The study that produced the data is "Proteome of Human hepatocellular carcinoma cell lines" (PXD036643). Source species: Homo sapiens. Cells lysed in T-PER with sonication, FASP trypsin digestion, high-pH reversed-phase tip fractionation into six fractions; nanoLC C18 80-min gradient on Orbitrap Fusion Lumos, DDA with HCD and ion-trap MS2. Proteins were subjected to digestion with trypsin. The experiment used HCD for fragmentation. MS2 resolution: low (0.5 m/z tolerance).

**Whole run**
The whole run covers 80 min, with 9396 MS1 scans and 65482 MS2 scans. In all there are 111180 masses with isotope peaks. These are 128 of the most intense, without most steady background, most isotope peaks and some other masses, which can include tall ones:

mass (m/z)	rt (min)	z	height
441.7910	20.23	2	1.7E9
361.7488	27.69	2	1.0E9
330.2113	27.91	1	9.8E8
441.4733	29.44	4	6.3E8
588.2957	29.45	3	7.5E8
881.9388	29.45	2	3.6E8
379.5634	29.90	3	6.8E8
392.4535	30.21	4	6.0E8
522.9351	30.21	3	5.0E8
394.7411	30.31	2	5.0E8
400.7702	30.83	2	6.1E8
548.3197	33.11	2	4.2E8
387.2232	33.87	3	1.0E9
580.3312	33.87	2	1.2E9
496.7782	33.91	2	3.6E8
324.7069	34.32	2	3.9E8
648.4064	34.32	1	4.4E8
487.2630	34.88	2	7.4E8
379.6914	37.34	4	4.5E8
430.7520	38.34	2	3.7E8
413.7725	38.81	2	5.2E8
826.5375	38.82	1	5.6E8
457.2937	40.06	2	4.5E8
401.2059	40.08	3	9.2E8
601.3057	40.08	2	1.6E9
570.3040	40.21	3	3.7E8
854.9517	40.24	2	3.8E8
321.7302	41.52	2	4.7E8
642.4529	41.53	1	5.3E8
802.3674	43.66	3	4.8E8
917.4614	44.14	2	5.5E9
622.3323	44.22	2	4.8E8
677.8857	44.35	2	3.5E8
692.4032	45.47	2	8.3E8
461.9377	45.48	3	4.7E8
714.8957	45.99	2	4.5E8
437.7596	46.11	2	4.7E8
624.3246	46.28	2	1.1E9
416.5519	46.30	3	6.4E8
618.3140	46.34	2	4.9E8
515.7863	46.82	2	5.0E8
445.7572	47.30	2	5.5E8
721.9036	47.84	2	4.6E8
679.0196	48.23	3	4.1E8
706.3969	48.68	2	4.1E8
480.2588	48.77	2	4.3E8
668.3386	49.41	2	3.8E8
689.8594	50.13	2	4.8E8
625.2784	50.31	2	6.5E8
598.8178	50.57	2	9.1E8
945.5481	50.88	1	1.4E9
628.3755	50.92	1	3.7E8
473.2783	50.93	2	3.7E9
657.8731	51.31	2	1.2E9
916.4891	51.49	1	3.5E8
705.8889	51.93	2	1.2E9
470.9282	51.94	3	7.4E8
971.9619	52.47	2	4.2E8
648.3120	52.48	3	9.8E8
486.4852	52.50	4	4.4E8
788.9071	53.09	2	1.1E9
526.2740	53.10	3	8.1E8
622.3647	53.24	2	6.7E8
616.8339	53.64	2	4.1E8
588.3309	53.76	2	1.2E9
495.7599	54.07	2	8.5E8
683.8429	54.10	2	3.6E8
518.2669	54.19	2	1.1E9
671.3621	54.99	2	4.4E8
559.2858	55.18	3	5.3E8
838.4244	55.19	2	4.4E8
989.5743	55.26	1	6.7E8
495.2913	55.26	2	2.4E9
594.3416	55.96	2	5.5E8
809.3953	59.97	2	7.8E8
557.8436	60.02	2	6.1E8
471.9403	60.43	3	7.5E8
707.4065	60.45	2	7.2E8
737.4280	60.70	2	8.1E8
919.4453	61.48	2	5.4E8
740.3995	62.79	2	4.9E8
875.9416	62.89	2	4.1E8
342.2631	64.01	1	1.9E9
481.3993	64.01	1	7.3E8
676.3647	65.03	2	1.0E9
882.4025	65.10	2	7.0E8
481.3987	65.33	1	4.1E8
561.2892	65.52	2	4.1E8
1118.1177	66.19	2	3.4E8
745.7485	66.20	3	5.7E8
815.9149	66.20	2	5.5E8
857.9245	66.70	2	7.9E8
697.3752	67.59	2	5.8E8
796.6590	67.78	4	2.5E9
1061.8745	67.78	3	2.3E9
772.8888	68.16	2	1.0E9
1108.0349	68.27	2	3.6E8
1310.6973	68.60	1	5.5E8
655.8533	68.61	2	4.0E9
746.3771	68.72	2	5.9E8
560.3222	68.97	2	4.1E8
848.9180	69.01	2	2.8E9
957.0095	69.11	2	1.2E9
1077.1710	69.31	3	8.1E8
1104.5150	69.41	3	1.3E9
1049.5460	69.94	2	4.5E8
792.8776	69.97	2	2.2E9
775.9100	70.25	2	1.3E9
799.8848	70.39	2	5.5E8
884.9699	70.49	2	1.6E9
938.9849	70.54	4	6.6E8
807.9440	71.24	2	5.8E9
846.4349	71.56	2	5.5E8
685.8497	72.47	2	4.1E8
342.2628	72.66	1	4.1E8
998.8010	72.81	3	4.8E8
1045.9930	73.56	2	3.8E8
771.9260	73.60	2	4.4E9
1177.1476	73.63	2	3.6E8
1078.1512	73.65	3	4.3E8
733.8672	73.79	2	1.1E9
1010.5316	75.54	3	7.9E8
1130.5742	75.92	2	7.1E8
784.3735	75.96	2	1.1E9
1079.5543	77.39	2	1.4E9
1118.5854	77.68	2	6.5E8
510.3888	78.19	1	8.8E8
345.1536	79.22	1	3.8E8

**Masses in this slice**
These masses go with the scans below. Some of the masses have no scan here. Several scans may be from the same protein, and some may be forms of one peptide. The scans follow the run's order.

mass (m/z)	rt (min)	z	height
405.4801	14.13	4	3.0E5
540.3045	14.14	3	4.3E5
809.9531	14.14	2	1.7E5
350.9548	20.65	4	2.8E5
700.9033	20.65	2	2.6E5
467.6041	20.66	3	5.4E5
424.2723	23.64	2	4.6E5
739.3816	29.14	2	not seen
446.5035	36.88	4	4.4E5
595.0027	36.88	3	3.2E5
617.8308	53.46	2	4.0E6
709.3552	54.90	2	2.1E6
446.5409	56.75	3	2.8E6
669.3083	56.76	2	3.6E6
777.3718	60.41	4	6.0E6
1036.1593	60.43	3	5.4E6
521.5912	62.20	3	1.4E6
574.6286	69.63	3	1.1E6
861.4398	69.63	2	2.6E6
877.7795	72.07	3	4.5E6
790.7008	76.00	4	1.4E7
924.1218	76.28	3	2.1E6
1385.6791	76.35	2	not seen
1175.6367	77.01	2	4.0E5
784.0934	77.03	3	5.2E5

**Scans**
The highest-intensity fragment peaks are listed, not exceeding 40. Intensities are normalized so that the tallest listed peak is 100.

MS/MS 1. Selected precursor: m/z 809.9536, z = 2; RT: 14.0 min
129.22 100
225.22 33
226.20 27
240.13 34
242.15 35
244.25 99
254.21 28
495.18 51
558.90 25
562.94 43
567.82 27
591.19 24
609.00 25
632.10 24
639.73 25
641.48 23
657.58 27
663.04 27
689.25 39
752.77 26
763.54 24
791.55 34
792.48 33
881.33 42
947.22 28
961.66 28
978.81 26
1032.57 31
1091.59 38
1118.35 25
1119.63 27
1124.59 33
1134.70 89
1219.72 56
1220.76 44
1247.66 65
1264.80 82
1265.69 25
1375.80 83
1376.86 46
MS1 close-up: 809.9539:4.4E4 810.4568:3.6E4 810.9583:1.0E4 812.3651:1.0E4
Labelled peaks: [(244.25, "y2"), (1124.59, "y11"), (562.94, "y11²⁺"), (242.15, "b2"), (495.18, "b4"), (1032.57, "b10"), (1119.63, "b11"), (1247.66, "b12"), (1375.80, "b13"), (632.10, "y12-H2O²⁺"), (225.22, "b2-NH3"), (689.25, "y13²⁺ or b6"), (1376.86, "b13 M+1")]
Ranking:
- LQPRPPNTAGSQKPK, probability 99%
Protein: Cytoskeleton-associated protein 2-like (CKAP2L, Q8IYA6)

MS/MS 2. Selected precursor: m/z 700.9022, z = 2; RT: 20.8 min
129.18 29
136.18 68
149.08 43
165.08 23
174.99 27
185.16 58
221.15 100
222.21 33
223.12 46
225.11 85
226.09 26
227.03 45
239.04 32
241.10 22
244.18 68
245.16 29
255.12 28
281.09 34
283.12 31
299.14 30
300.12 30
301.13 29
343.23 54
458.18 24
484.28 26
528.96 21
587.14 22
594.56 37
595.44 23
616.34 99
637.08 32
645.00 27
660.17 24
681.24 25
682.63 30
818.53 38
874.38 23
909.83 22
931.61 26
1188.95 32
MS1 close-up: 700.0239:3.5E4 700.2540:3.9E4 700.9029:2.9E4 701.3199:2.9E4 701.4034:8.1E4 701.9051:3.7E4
Labelled peaks: [(244.18, "y2"), (681.24, "y6"), (818.53, "y7"), (931.61, "y8"), (1188.95, "y11"), (300.12, "b3"), (129.18, "y1-H2O"), (185.16, "a2")]
Ranking:
- IVSGIIHHTQAPK, probability 99%
Protein: Myotubularin-related protein 12 (MTMR12, Q9C0I1)

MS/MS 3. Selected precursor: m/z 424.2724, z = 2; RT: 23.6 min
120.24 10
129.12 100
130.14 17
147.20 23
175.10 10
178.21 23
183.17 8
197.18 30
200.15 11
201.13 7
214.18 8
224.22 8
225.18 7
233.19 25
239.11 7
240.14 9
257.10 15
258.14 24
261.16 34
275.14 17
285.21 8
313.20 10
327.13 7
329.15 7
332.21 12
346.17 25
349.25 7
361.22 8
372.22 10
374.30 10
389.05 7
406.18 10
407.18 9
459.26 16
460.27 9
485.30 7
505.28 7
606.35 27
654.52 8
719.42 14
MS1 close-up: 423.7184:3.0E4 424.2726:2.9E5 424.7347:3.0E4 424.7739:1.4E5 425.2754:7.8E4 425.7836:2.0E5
Labelled peaks: [(147.20, "y1"), (275.14, "y2"), (346.17, "y3"), (459.26, "y4"), (606.35, "y5"), (719.42, "y6"), (129.12, "y1-H2O"), (257.10, "y2-H2O"), (258.14, "y2-NH3"), (329.15, "y3-NH3"), (224.22, "b2-H2O"), (372.22, "b3-NH3"), (485.30, "b4-NH3"), (214.18, "a2"), (361.22, "a3")]
Ranking:
- KIFLAQK, probability 99%
Protein: AP-3 complex subunit beta-1 (AP3B1, O00203)

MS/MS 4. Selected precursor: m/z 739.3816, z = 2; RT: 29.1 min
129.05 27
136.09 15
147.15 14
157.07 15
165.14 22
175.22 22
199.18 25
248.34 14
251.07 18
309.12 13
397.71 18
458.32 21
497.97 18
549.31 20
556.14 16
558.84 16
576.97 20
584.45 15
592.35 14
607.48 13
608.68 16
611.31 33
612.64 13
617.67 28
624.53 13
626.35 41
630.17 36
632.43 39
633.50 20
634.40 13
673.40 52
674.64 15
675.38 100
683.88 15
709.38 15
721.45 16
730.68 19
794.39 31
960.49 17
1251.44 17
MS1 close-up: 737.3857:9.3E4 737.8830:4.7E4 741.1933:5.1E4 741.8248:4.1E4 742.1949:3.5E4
Labelled peaks: [(147.15, "y1"), (248.34, "y2"), (458.32, "y4"), (960.49, "y8"), (549.31, "y9²⁺"), (1251.44, "y11"), (626.35, "y11²⁺"), (632.43, "b6"), (129.05, "y1-H2O"), (199.18, "a2"), (730.68, "precursor-H2O²⁺"), (633.50, "b6 M+1")]
Ranking:
- LLPGHNNC[Carbamidomethyl]NPLTK, probability 95%
Protein: DDB1- and CUL4-associated factor 4 (DCAF4, Q8WV16)

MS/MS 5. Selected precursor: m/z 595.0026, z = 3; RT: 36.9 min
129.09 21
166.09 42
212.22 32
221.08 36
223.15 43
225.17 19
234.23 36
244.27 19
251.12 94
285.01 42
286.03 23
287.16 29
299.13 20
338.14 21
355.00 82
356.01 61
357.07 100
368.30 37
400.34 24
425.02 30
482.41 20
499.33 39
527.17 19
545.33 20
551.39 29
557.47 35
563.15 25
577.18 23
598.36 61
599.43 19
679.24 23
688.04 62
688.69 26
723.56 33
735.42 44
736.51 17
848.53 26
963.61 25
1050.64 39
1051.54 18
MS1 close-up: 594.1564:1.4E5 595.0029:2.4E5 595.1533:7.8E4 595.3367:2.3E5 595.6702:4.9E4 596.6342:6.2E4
Labelled peaks: [(244.27, "y2"), (400.34, "y3"), (499.33, "y4"), (598.36, "y5"), (735.42, "y6"), (368.30, "y6²⁺"), (848.53, "y7"), (425.02, "y7²⁺"), (963.61, "y8"), (482.41, "y8²⁺"), (1050.64, "y9"), (688.04, "y12²⁺"), (723.56, "y13²⁺"), (557.47, "y15³⁺"), (251.12, "b2"), (338.14, "b3"), (129.09, "y1-H2O"), (223.15, "a2"), (599.43, "y5 M+1"), (736.51, "y6 M+1"), (1051.54, "y9 M+1")]
Ranking:
- LHSAPNLSDLHVVRPK, probability 99%
Protein: Serine/threonine-protein kinase ULK1 (ULK1, O75385)

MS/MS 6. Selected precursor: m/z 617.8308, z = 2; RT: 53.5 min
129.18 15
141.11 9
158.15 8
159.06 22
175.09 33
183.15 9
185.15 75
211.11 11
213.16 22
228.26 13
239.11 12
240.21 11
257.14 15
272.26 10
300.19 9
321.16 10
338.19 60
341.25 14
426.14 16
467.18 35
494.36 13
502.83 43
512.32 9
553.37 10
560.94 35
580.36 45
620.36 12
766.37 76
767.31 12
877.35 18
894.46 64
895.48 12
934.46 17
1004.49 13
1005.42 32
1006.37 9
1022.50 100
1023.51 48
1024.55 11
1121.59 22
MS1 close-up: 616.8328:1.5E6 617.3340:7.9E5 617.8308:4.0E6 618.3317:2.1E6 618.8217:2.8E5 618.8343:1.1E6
Labelled peaks: [(175.09, "y1"), (338.19, "y2"), (467.18, "y3"), (580.36, "y4"), (766.37, "y5"), (894.46, "y6"), (1022.50, "y7"), (1121.59, "y8"), (213.16, "b2"), (341.25, "b3"), (158.15, "y1-NH3"), (321.16, "y2-NH3"), (877.35, "y6-NH3"), (1004.49, "y7-H2O"), (185.15, "a2"), (159.06, "imm W"), (767.31, "y5 M+1"), (895.48, "y6 M+1"), (1023.51, "y7 M+1")]
Ranking:
- IVQQWLEYR, probability 99%
Protein: Eukaryotic translation elongation factor 1 epsilon-1 (EEF1E1, O43324)

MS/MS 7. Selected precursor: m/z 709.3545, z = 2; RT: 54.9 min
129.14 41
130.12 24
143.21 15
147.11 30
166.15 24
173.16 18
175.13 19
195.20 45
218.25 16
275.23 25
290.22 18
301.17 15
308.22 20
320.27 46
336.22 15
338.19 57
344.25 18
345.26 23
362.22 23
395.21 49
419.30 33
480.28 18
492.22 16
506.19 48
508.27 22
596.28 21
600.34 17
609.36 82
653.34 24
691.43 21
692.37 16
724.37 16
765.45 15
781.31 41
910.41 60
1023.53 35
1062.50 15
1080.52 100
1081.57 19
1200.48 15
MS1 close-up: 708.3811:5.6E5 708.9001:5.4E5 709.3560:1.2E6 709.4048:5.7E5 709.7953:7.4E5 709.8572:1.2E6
Labelled peaks: [(147.11, "y1"), (218.25, "y2"), (275.23, "y3"), (362.22, "y4"), (419.30, "y5"), (506.19, "y6"), (653.34, "y7"), (724.37, "y8"), (781.31, "y9"), (910.41, "y10"), (1023.53, "y11"), (1080.52, "y12"), (338.19, "b3"), (395.21, "b4"), (508.27, "b5"), (765.45, "b8"), (1200.48, "b13"), (129.14, "y1-H2O"), (344.25, "y4-H2O"), (345.26, "y4-NH3"), (1062.50, "y12-H2O"), (600.34, "y13-H2O²⁺"), (320.27, "b3-H2O"), (173.16, "a2"), (480.28, "a5"), (609.36, "y13²⁺ or a6"), (1081.57, "y12 M+1")]
Ranking:
- SLHGIEGAFSGSGAK, probability 99%
Protein: Cytosolic non-specific dipeptidase (CNDP2, Q96KP4)

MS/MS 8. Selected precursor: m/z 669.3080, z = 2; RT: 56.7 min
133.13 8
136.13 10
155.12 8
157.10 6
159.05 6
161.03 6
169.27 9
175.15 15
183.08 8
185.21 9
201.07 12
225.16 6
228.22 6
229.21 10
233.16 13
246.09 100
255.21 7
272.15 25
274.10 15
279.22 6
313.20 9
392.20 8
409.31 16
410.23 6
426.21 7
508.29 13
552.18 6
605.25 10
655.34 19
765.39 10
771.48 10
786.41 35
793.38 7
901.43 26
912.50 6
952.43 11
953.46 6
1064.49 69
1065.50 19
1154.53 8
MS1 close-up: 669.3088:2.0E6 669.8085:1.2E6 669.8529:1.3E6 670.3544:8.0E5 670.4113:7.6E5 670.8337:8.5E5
Labelled peaks: [(175.15, "y1"), (272.15, "y2"), (409.31, "y3"), (508.29, "y4"), (655.34, "y5"), (786.41, "y6"), (901.43, "y7"), (1064.49, "y8"), (274.10, "b2"), (552.18, "b4"), (157.10, "y1-H2O"), (255.21, "y2-NH3"), (392.20, "y3-NH3"), (133.13, "a1"), (246.09, "a2"), (136.13, "imm Y"), (410.23, "y3 M+1"), (1065.50, "y8 M+1")]
Ranking:
- C[Carbamidomethyl]IYDMFVHPR, probability 99%
Protein: Histone-lysine N-methyltransferase SETD7 (SETD7, Q8WTS6)

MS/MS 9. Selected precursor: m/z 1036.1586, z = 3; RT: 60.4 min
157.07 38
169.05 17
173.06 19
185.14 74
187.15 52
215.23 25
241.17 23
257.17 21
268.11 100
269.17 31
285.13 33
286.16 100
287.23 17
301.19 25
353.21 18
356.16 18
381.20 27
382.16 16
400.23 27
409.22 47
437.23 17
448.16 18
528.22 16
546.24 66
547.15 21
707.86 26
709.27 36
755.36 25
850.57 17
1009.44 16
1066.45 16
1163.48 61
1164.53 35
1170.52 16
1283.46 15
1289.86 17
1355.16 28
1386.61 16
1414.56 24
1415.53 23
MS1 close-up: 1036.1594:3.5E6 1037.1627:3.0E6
Labelled peaks: [(409.22, "y3"), (546.24, "y4"), (709.27, "y5"), (448.16, "y7²⁺"), (1009.44, "y8"), (1066.45, "y9"), (1163.48, "y10"), (185.14, "b2"), (286.16, "b3"), (850.57, "b15²⁺"), (528.22, "y4-H2O"), (268.11, "b3-H2O"), (381.20, "b4-H2O"), (157.07, "a2"), (547.15, "y4 M+1"), (1164.53, "y10 M+1")]
Ranking:
- LATLMSTEEGRPHFELMPGNSVYHFDK, probability 90%
Protein: Histone-lysine N-methyltransferase SETD7 (SETD7, Q8WTS6)

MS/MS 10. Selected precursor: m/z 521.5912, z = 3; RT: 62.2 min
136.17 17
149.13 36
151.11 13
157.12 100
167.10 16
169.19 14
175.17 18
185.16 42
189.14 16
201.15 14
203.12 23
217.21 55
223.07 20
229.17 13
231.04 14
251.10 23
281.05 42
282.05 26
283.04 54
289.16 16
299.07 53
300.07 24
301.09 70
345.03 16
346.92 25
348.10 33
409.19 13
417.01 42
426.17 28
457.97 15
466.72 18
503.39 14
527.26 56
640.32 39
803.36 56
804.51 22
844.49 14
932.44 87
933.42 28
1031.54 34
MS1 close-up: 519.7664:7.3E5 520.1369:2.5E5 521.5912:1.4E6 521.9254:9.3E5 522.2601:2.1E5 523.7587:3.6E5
Labelled peaks: [(175.17, "y1"), (289.16, "y2"), (426.17, "y3"), (527.26, "y4"), (640.32, "y5"), (803.36, "y6"), (932.44, "y7"), (466.72, "y7²⁺"), (1031.54, "y8"), (185.16, "b2"), (201.15, "b4²⁺"), (409.19, "y3-NH3"), (167.10, "b2-H2O"), (157.12, "a2 or y1-H2O"), (136.17, "imm Y"), (804.51, "y6 M+1"), (933.42, "y7 M+1")]
Ranking:
- ALSEMVEYITHNR, probability 99%
Protein: Serine/threonine-protein phosphatase 2A 56 kDa regulatory subunit gamma isoform (PPP2R5C, Q13362)

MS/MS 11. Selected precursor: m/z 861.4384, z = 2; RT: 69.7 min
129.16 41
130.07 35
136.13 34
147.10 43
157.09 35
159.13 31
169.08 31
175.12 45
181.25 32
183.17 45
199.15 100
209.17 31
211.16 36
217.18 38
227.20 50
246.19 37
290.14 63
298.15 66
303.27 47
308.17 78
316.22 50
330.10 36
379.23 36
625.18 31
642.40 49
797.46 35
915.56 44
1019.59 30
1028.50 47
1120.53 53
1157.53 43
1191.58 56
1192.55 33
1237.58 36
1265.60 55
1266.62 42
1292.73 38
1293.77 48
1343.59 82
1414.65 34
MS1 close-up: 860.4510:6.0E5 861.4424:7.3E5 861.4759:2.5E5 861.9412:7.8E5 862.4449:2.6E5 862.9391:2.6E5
Labelled peaks: [(175.12, "y1"), (303.27, "y2"), (642.40, "y5"), (915.56, "y7"), (1028.50, "y8"), (1157.53, "y9"), (1343.59, "y10"), (1414.65, "y11"), (308.17, "b3"), (379.23, "b4"), (157.09, "y1-H2O"), (290.14, "b3-H2O"), (159.13, "imm W")]
Ranking:
- GLHAWEISWPLEQR, probability 99%
Protein: SPRY domain-containing SOCS box protein 2 (SPSB2, Q99619)

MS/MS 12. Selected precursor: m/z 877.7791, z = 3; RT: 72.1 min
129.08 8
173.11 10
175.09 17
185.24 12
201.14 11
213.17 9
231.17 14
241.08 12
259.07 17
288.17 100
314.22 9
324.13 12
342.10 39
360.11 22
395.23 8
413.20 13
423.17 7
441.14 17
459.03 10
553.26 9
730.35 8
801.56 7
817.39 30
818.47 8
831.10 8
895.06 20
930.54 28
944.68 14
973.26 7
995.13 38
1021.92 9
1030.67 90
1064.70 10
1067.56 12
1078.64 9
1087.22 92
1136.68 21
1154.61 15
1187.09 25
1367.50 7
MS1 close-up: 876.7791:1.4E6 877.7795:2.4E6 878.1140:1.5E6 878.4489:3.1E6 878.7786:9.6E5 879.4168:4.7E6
Labelled peaks: none
Ranking: no confident match

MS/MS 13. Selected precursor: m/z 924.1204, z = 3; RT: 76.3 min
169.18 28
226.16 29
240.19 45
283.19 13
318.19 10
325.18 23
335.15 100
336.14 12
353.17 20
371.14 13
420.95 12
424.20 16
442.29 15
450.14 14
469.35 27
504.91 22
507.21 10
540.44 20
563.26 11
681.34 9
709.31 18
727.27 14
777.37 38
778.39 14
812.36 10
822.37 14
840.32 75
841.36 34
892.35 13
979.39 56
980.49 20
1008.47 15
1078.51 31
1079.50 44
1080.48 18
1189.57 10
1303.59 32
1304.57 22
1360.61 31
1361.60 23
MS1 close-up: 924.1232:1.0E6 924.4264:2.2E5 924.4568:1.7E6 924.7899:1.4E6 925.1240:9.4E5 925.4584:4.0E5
Labelled peaks: [(335.15, "y2"), (450.14, "y3"), (563.26, "y4"), (777.37, "y6"), (892.35, "y7"), (979.39, "y8"), (1078.51, "y9"), (1303.59, "y11"), (1360.61, "y12"), (727.27, "b8"), (840.32, "b9"), (469.35, "b10²⁺"), (1008.47, "b11"), (504.91, "b11²⁺"), (1079.50, "b12"), (318.19, "y2-NH3"), (1189.57, "y10-NH3"), (709.31, "b8-H2O"), (822.37, "b9-H2O"), (812.36, "a9"), (778.39, "y6 M+1"), (841.36, "b9 M+1"), (1080.48, "b12 M+1"), (1304.57, "y11 M+1"), (1361.60, "y12 M+1")]
Ranking:
- MPGTDAPGIPAALAFGPQVSDTLLDC[Carbamidomethyl]R, probability 98%
Protein: Dynactin subunit 1 (DCTN1, Q14203)

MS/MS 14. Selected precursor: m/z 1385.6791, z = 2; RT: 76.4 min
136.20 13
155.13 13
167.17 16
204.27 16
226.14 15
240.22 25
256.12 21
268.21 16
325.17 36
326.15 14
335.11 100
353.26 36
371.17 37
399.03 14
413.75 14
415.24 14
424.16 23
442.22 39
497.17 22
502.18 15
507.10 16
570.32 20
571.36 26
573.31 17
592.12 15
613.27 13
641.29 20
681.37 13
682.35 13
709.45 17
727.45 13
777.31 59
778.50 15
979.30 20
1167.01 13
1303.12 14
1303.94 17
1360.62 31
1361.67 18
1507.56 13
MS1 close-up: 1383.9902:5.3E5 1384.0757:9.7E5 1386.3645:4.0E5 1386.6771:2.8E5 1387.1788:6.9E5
Same neutral mass as scan 13, in a different charge state and at about the same time. The peaks in common include scan 13's b8, y2, y6, y8 and y12.
Labelled peaks: [(335.11, "y2"), (777.31, "y6"), (979.30, "y8"), (1360.62, "y12"), (1507.56, "y13"), (502.18, "b5"), (573.31, "b6"), (727.45, "b8"), (268.21, "b3-H2O"), (709.45, "b8-H2O"), (778.50, "y6 M+1"), (1361.67, "y12 M+1")]
Ranking:
- MPGTDAPGIPAALAFGPQVSDTLLDC[Carbamidomethyl]R, probability 90%
Protein: Dynactin subunit 1 (DCTN1, Q14203)

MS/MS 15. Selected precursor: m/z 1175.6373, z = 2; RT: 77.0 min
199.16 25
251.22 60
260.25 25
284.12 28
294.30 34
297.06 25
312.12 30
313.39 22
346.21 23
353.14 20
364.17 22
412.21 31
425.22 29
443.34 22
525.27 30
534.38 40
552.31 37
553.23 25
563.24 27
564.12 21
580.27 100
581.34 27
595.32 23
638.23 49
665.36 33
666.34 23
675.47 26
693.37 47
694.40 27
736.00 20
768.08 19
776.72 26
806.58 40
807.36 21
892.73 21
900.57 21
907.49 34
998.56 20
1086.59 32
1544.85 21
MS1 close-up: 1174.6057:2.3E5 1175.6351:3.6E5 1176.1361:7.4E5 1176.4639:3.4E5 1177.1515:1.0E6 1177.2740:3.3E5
Labelled peaks: [(260.25, "y2"), (907.49, "y8"), (1544.85, "y14"), (580.27, "b5"), (693.37, "b6"), (806.58, "b7"), (312.12, "b3-H2O"), (425.22, "b4-H2O"), (675.47, "b6-H2O"), (552.31, "a5"), (443.34, "b4 or y4-NH3"), (581.34, "b5 M+1"), (694.40, "b6 M+1")]
Ranking:
- EVTLHLLPGEQLLC[Carbamidomethyl]EASTVLK, probability 90%
Protein: Myotubularin-related protein 12 (MTMR12, Q9C0I1)

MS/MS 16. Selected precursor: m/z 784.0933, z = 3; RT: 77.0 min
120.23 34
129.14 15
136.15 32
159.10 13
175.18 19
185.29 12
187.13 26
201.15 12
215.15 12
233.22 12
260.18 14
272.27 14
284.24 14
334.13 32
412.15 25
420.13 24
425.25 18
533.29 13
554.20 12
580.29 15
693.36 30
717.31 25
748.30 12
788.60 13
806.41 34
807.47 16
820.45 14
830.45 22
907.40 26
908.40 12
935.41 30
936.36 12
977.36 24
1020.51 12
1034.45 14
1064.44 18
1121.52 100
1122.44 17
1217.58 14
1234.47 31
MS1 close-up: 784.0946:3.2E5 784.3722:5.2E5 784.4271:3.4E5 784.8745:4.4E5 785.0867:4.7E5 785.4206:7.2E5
Same neutral mass as scan 15, in a different charge state and at about the same time. Recurring here: scan 15's b5, b6, b7, y2 and y8.
Labelled peaks: [(260.18, "y2"), (907.40, "y8"), (1020.51, "y9"), (580.29, "b5"), (693.36, "b6"), (806.41, "b7"), (1217.58, "b11"), (129.14, "y1-H2O"), (820.45, "y15-H2O²⁺"), (425.25, "b4-H2O"), (201.15, "a2"), (807.47, "b7 M+1"), (908.40, "y8 M+1")]
Ranking:
- EVTLHLLPGEQLLC[Carbamidomethyl]EASTVLK, probability 90%
Protein: Myotubularin-related protein 12 (MTMR12, Q9C0I1)

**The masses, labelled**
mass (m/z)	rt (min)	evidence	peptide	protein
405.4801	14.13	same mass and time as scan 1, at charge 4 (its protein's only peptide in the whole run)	LQPRPPNTAGSQKPK	CKAP2L (rests on one peptide)
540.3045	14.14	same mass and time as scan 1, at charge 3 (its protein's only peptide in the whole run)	LQPRPPNTAGSQKPK	CKAP2L (rests on one peptide)
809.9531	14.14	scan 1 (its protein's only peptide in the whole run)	LQPRPPNTAGSQKPK	CKAP2L (rests on one peptide)
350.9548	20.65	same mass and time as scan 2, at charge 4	IVSGIIHHTQAPK	MTMR12
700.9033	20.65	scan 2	IVSGIIHHTQAPK	MTMR12
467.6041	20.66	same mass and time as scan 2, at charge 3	IVSGIIHHTQAPK	MTMR12
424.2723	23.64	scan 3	KIFLAQK	AP3B1
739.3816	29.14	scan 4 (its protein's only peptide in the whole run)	LLPGHNNC[Carbamidomethyl]NPLTK	DCAF4 (rests on one peptide)
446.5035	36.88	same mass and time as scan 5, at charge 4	LHSAPNLSDLHVVRPK	ULK1
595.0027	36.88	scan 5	LHSAPNLSDLHVVRPK	ULK1
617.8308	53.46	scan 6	IVQQWLEYR	EEF1E1
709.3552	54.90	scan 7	SLHGIEGAFSGSGAK	CNDP2
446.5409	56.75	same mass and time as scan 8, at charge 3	C[Carbamidomethyl]IYDMFVHPR	SETD7
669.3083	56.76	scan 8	C[Carbamidomethyl]IYDMFVHPR	SETD7
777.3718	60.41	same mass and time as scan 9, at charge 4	LATLMSTEEGRPHFELMPGNSVYHFDK	SETD7
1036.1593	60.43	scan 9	LATLMSTEEGRPHFELMPGNSVYHFDK	SETD7
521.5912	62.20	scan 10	ALSEMVEYITHNR	PPP2R5C
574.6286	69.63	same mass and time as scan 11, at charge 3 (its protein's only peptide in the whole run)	GLHAWEISWPLEQR	SPSB2 (rests on one peptide)
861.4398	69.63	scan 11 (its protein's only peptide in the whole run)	GLHAWEISWPLEQR	SPSB2 (rests on one peptide)
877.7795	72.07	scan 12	no label	-
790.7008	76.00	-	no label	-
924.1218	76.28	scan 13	MPGTDAPGIPAALAFGPQVSDTLLDC[Carbamidomethyl]R	DCTN1
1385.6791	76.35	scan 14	MPGTDAPGIPAALAFGPQVSDTLLDC[Carbamidomethyl]R	DCTN1
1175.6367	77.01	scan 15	EVTLHLLPGEQLLC[Carbamidomethyl]EASTVLK	MTMR12
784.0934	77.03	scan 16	EVTLHLLPGEQLLC[Carbamidomethyl]EASTVLK	MTMR12

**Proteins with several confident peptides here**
- Scans 2, 15 and 16: 2 peptides of Myotubularin-related protein 12 (MTMR12, Q9C0I1). These scans cover residues 40-60 and 164-176 of its 747 residues.
- Scans 8 and 9: 2 peptides of Histone-lysine N-methyltransferase SETD7 (SETD7, Q8WTS6). These scans cover residues 169-195 and 303-312 of its 366 residues.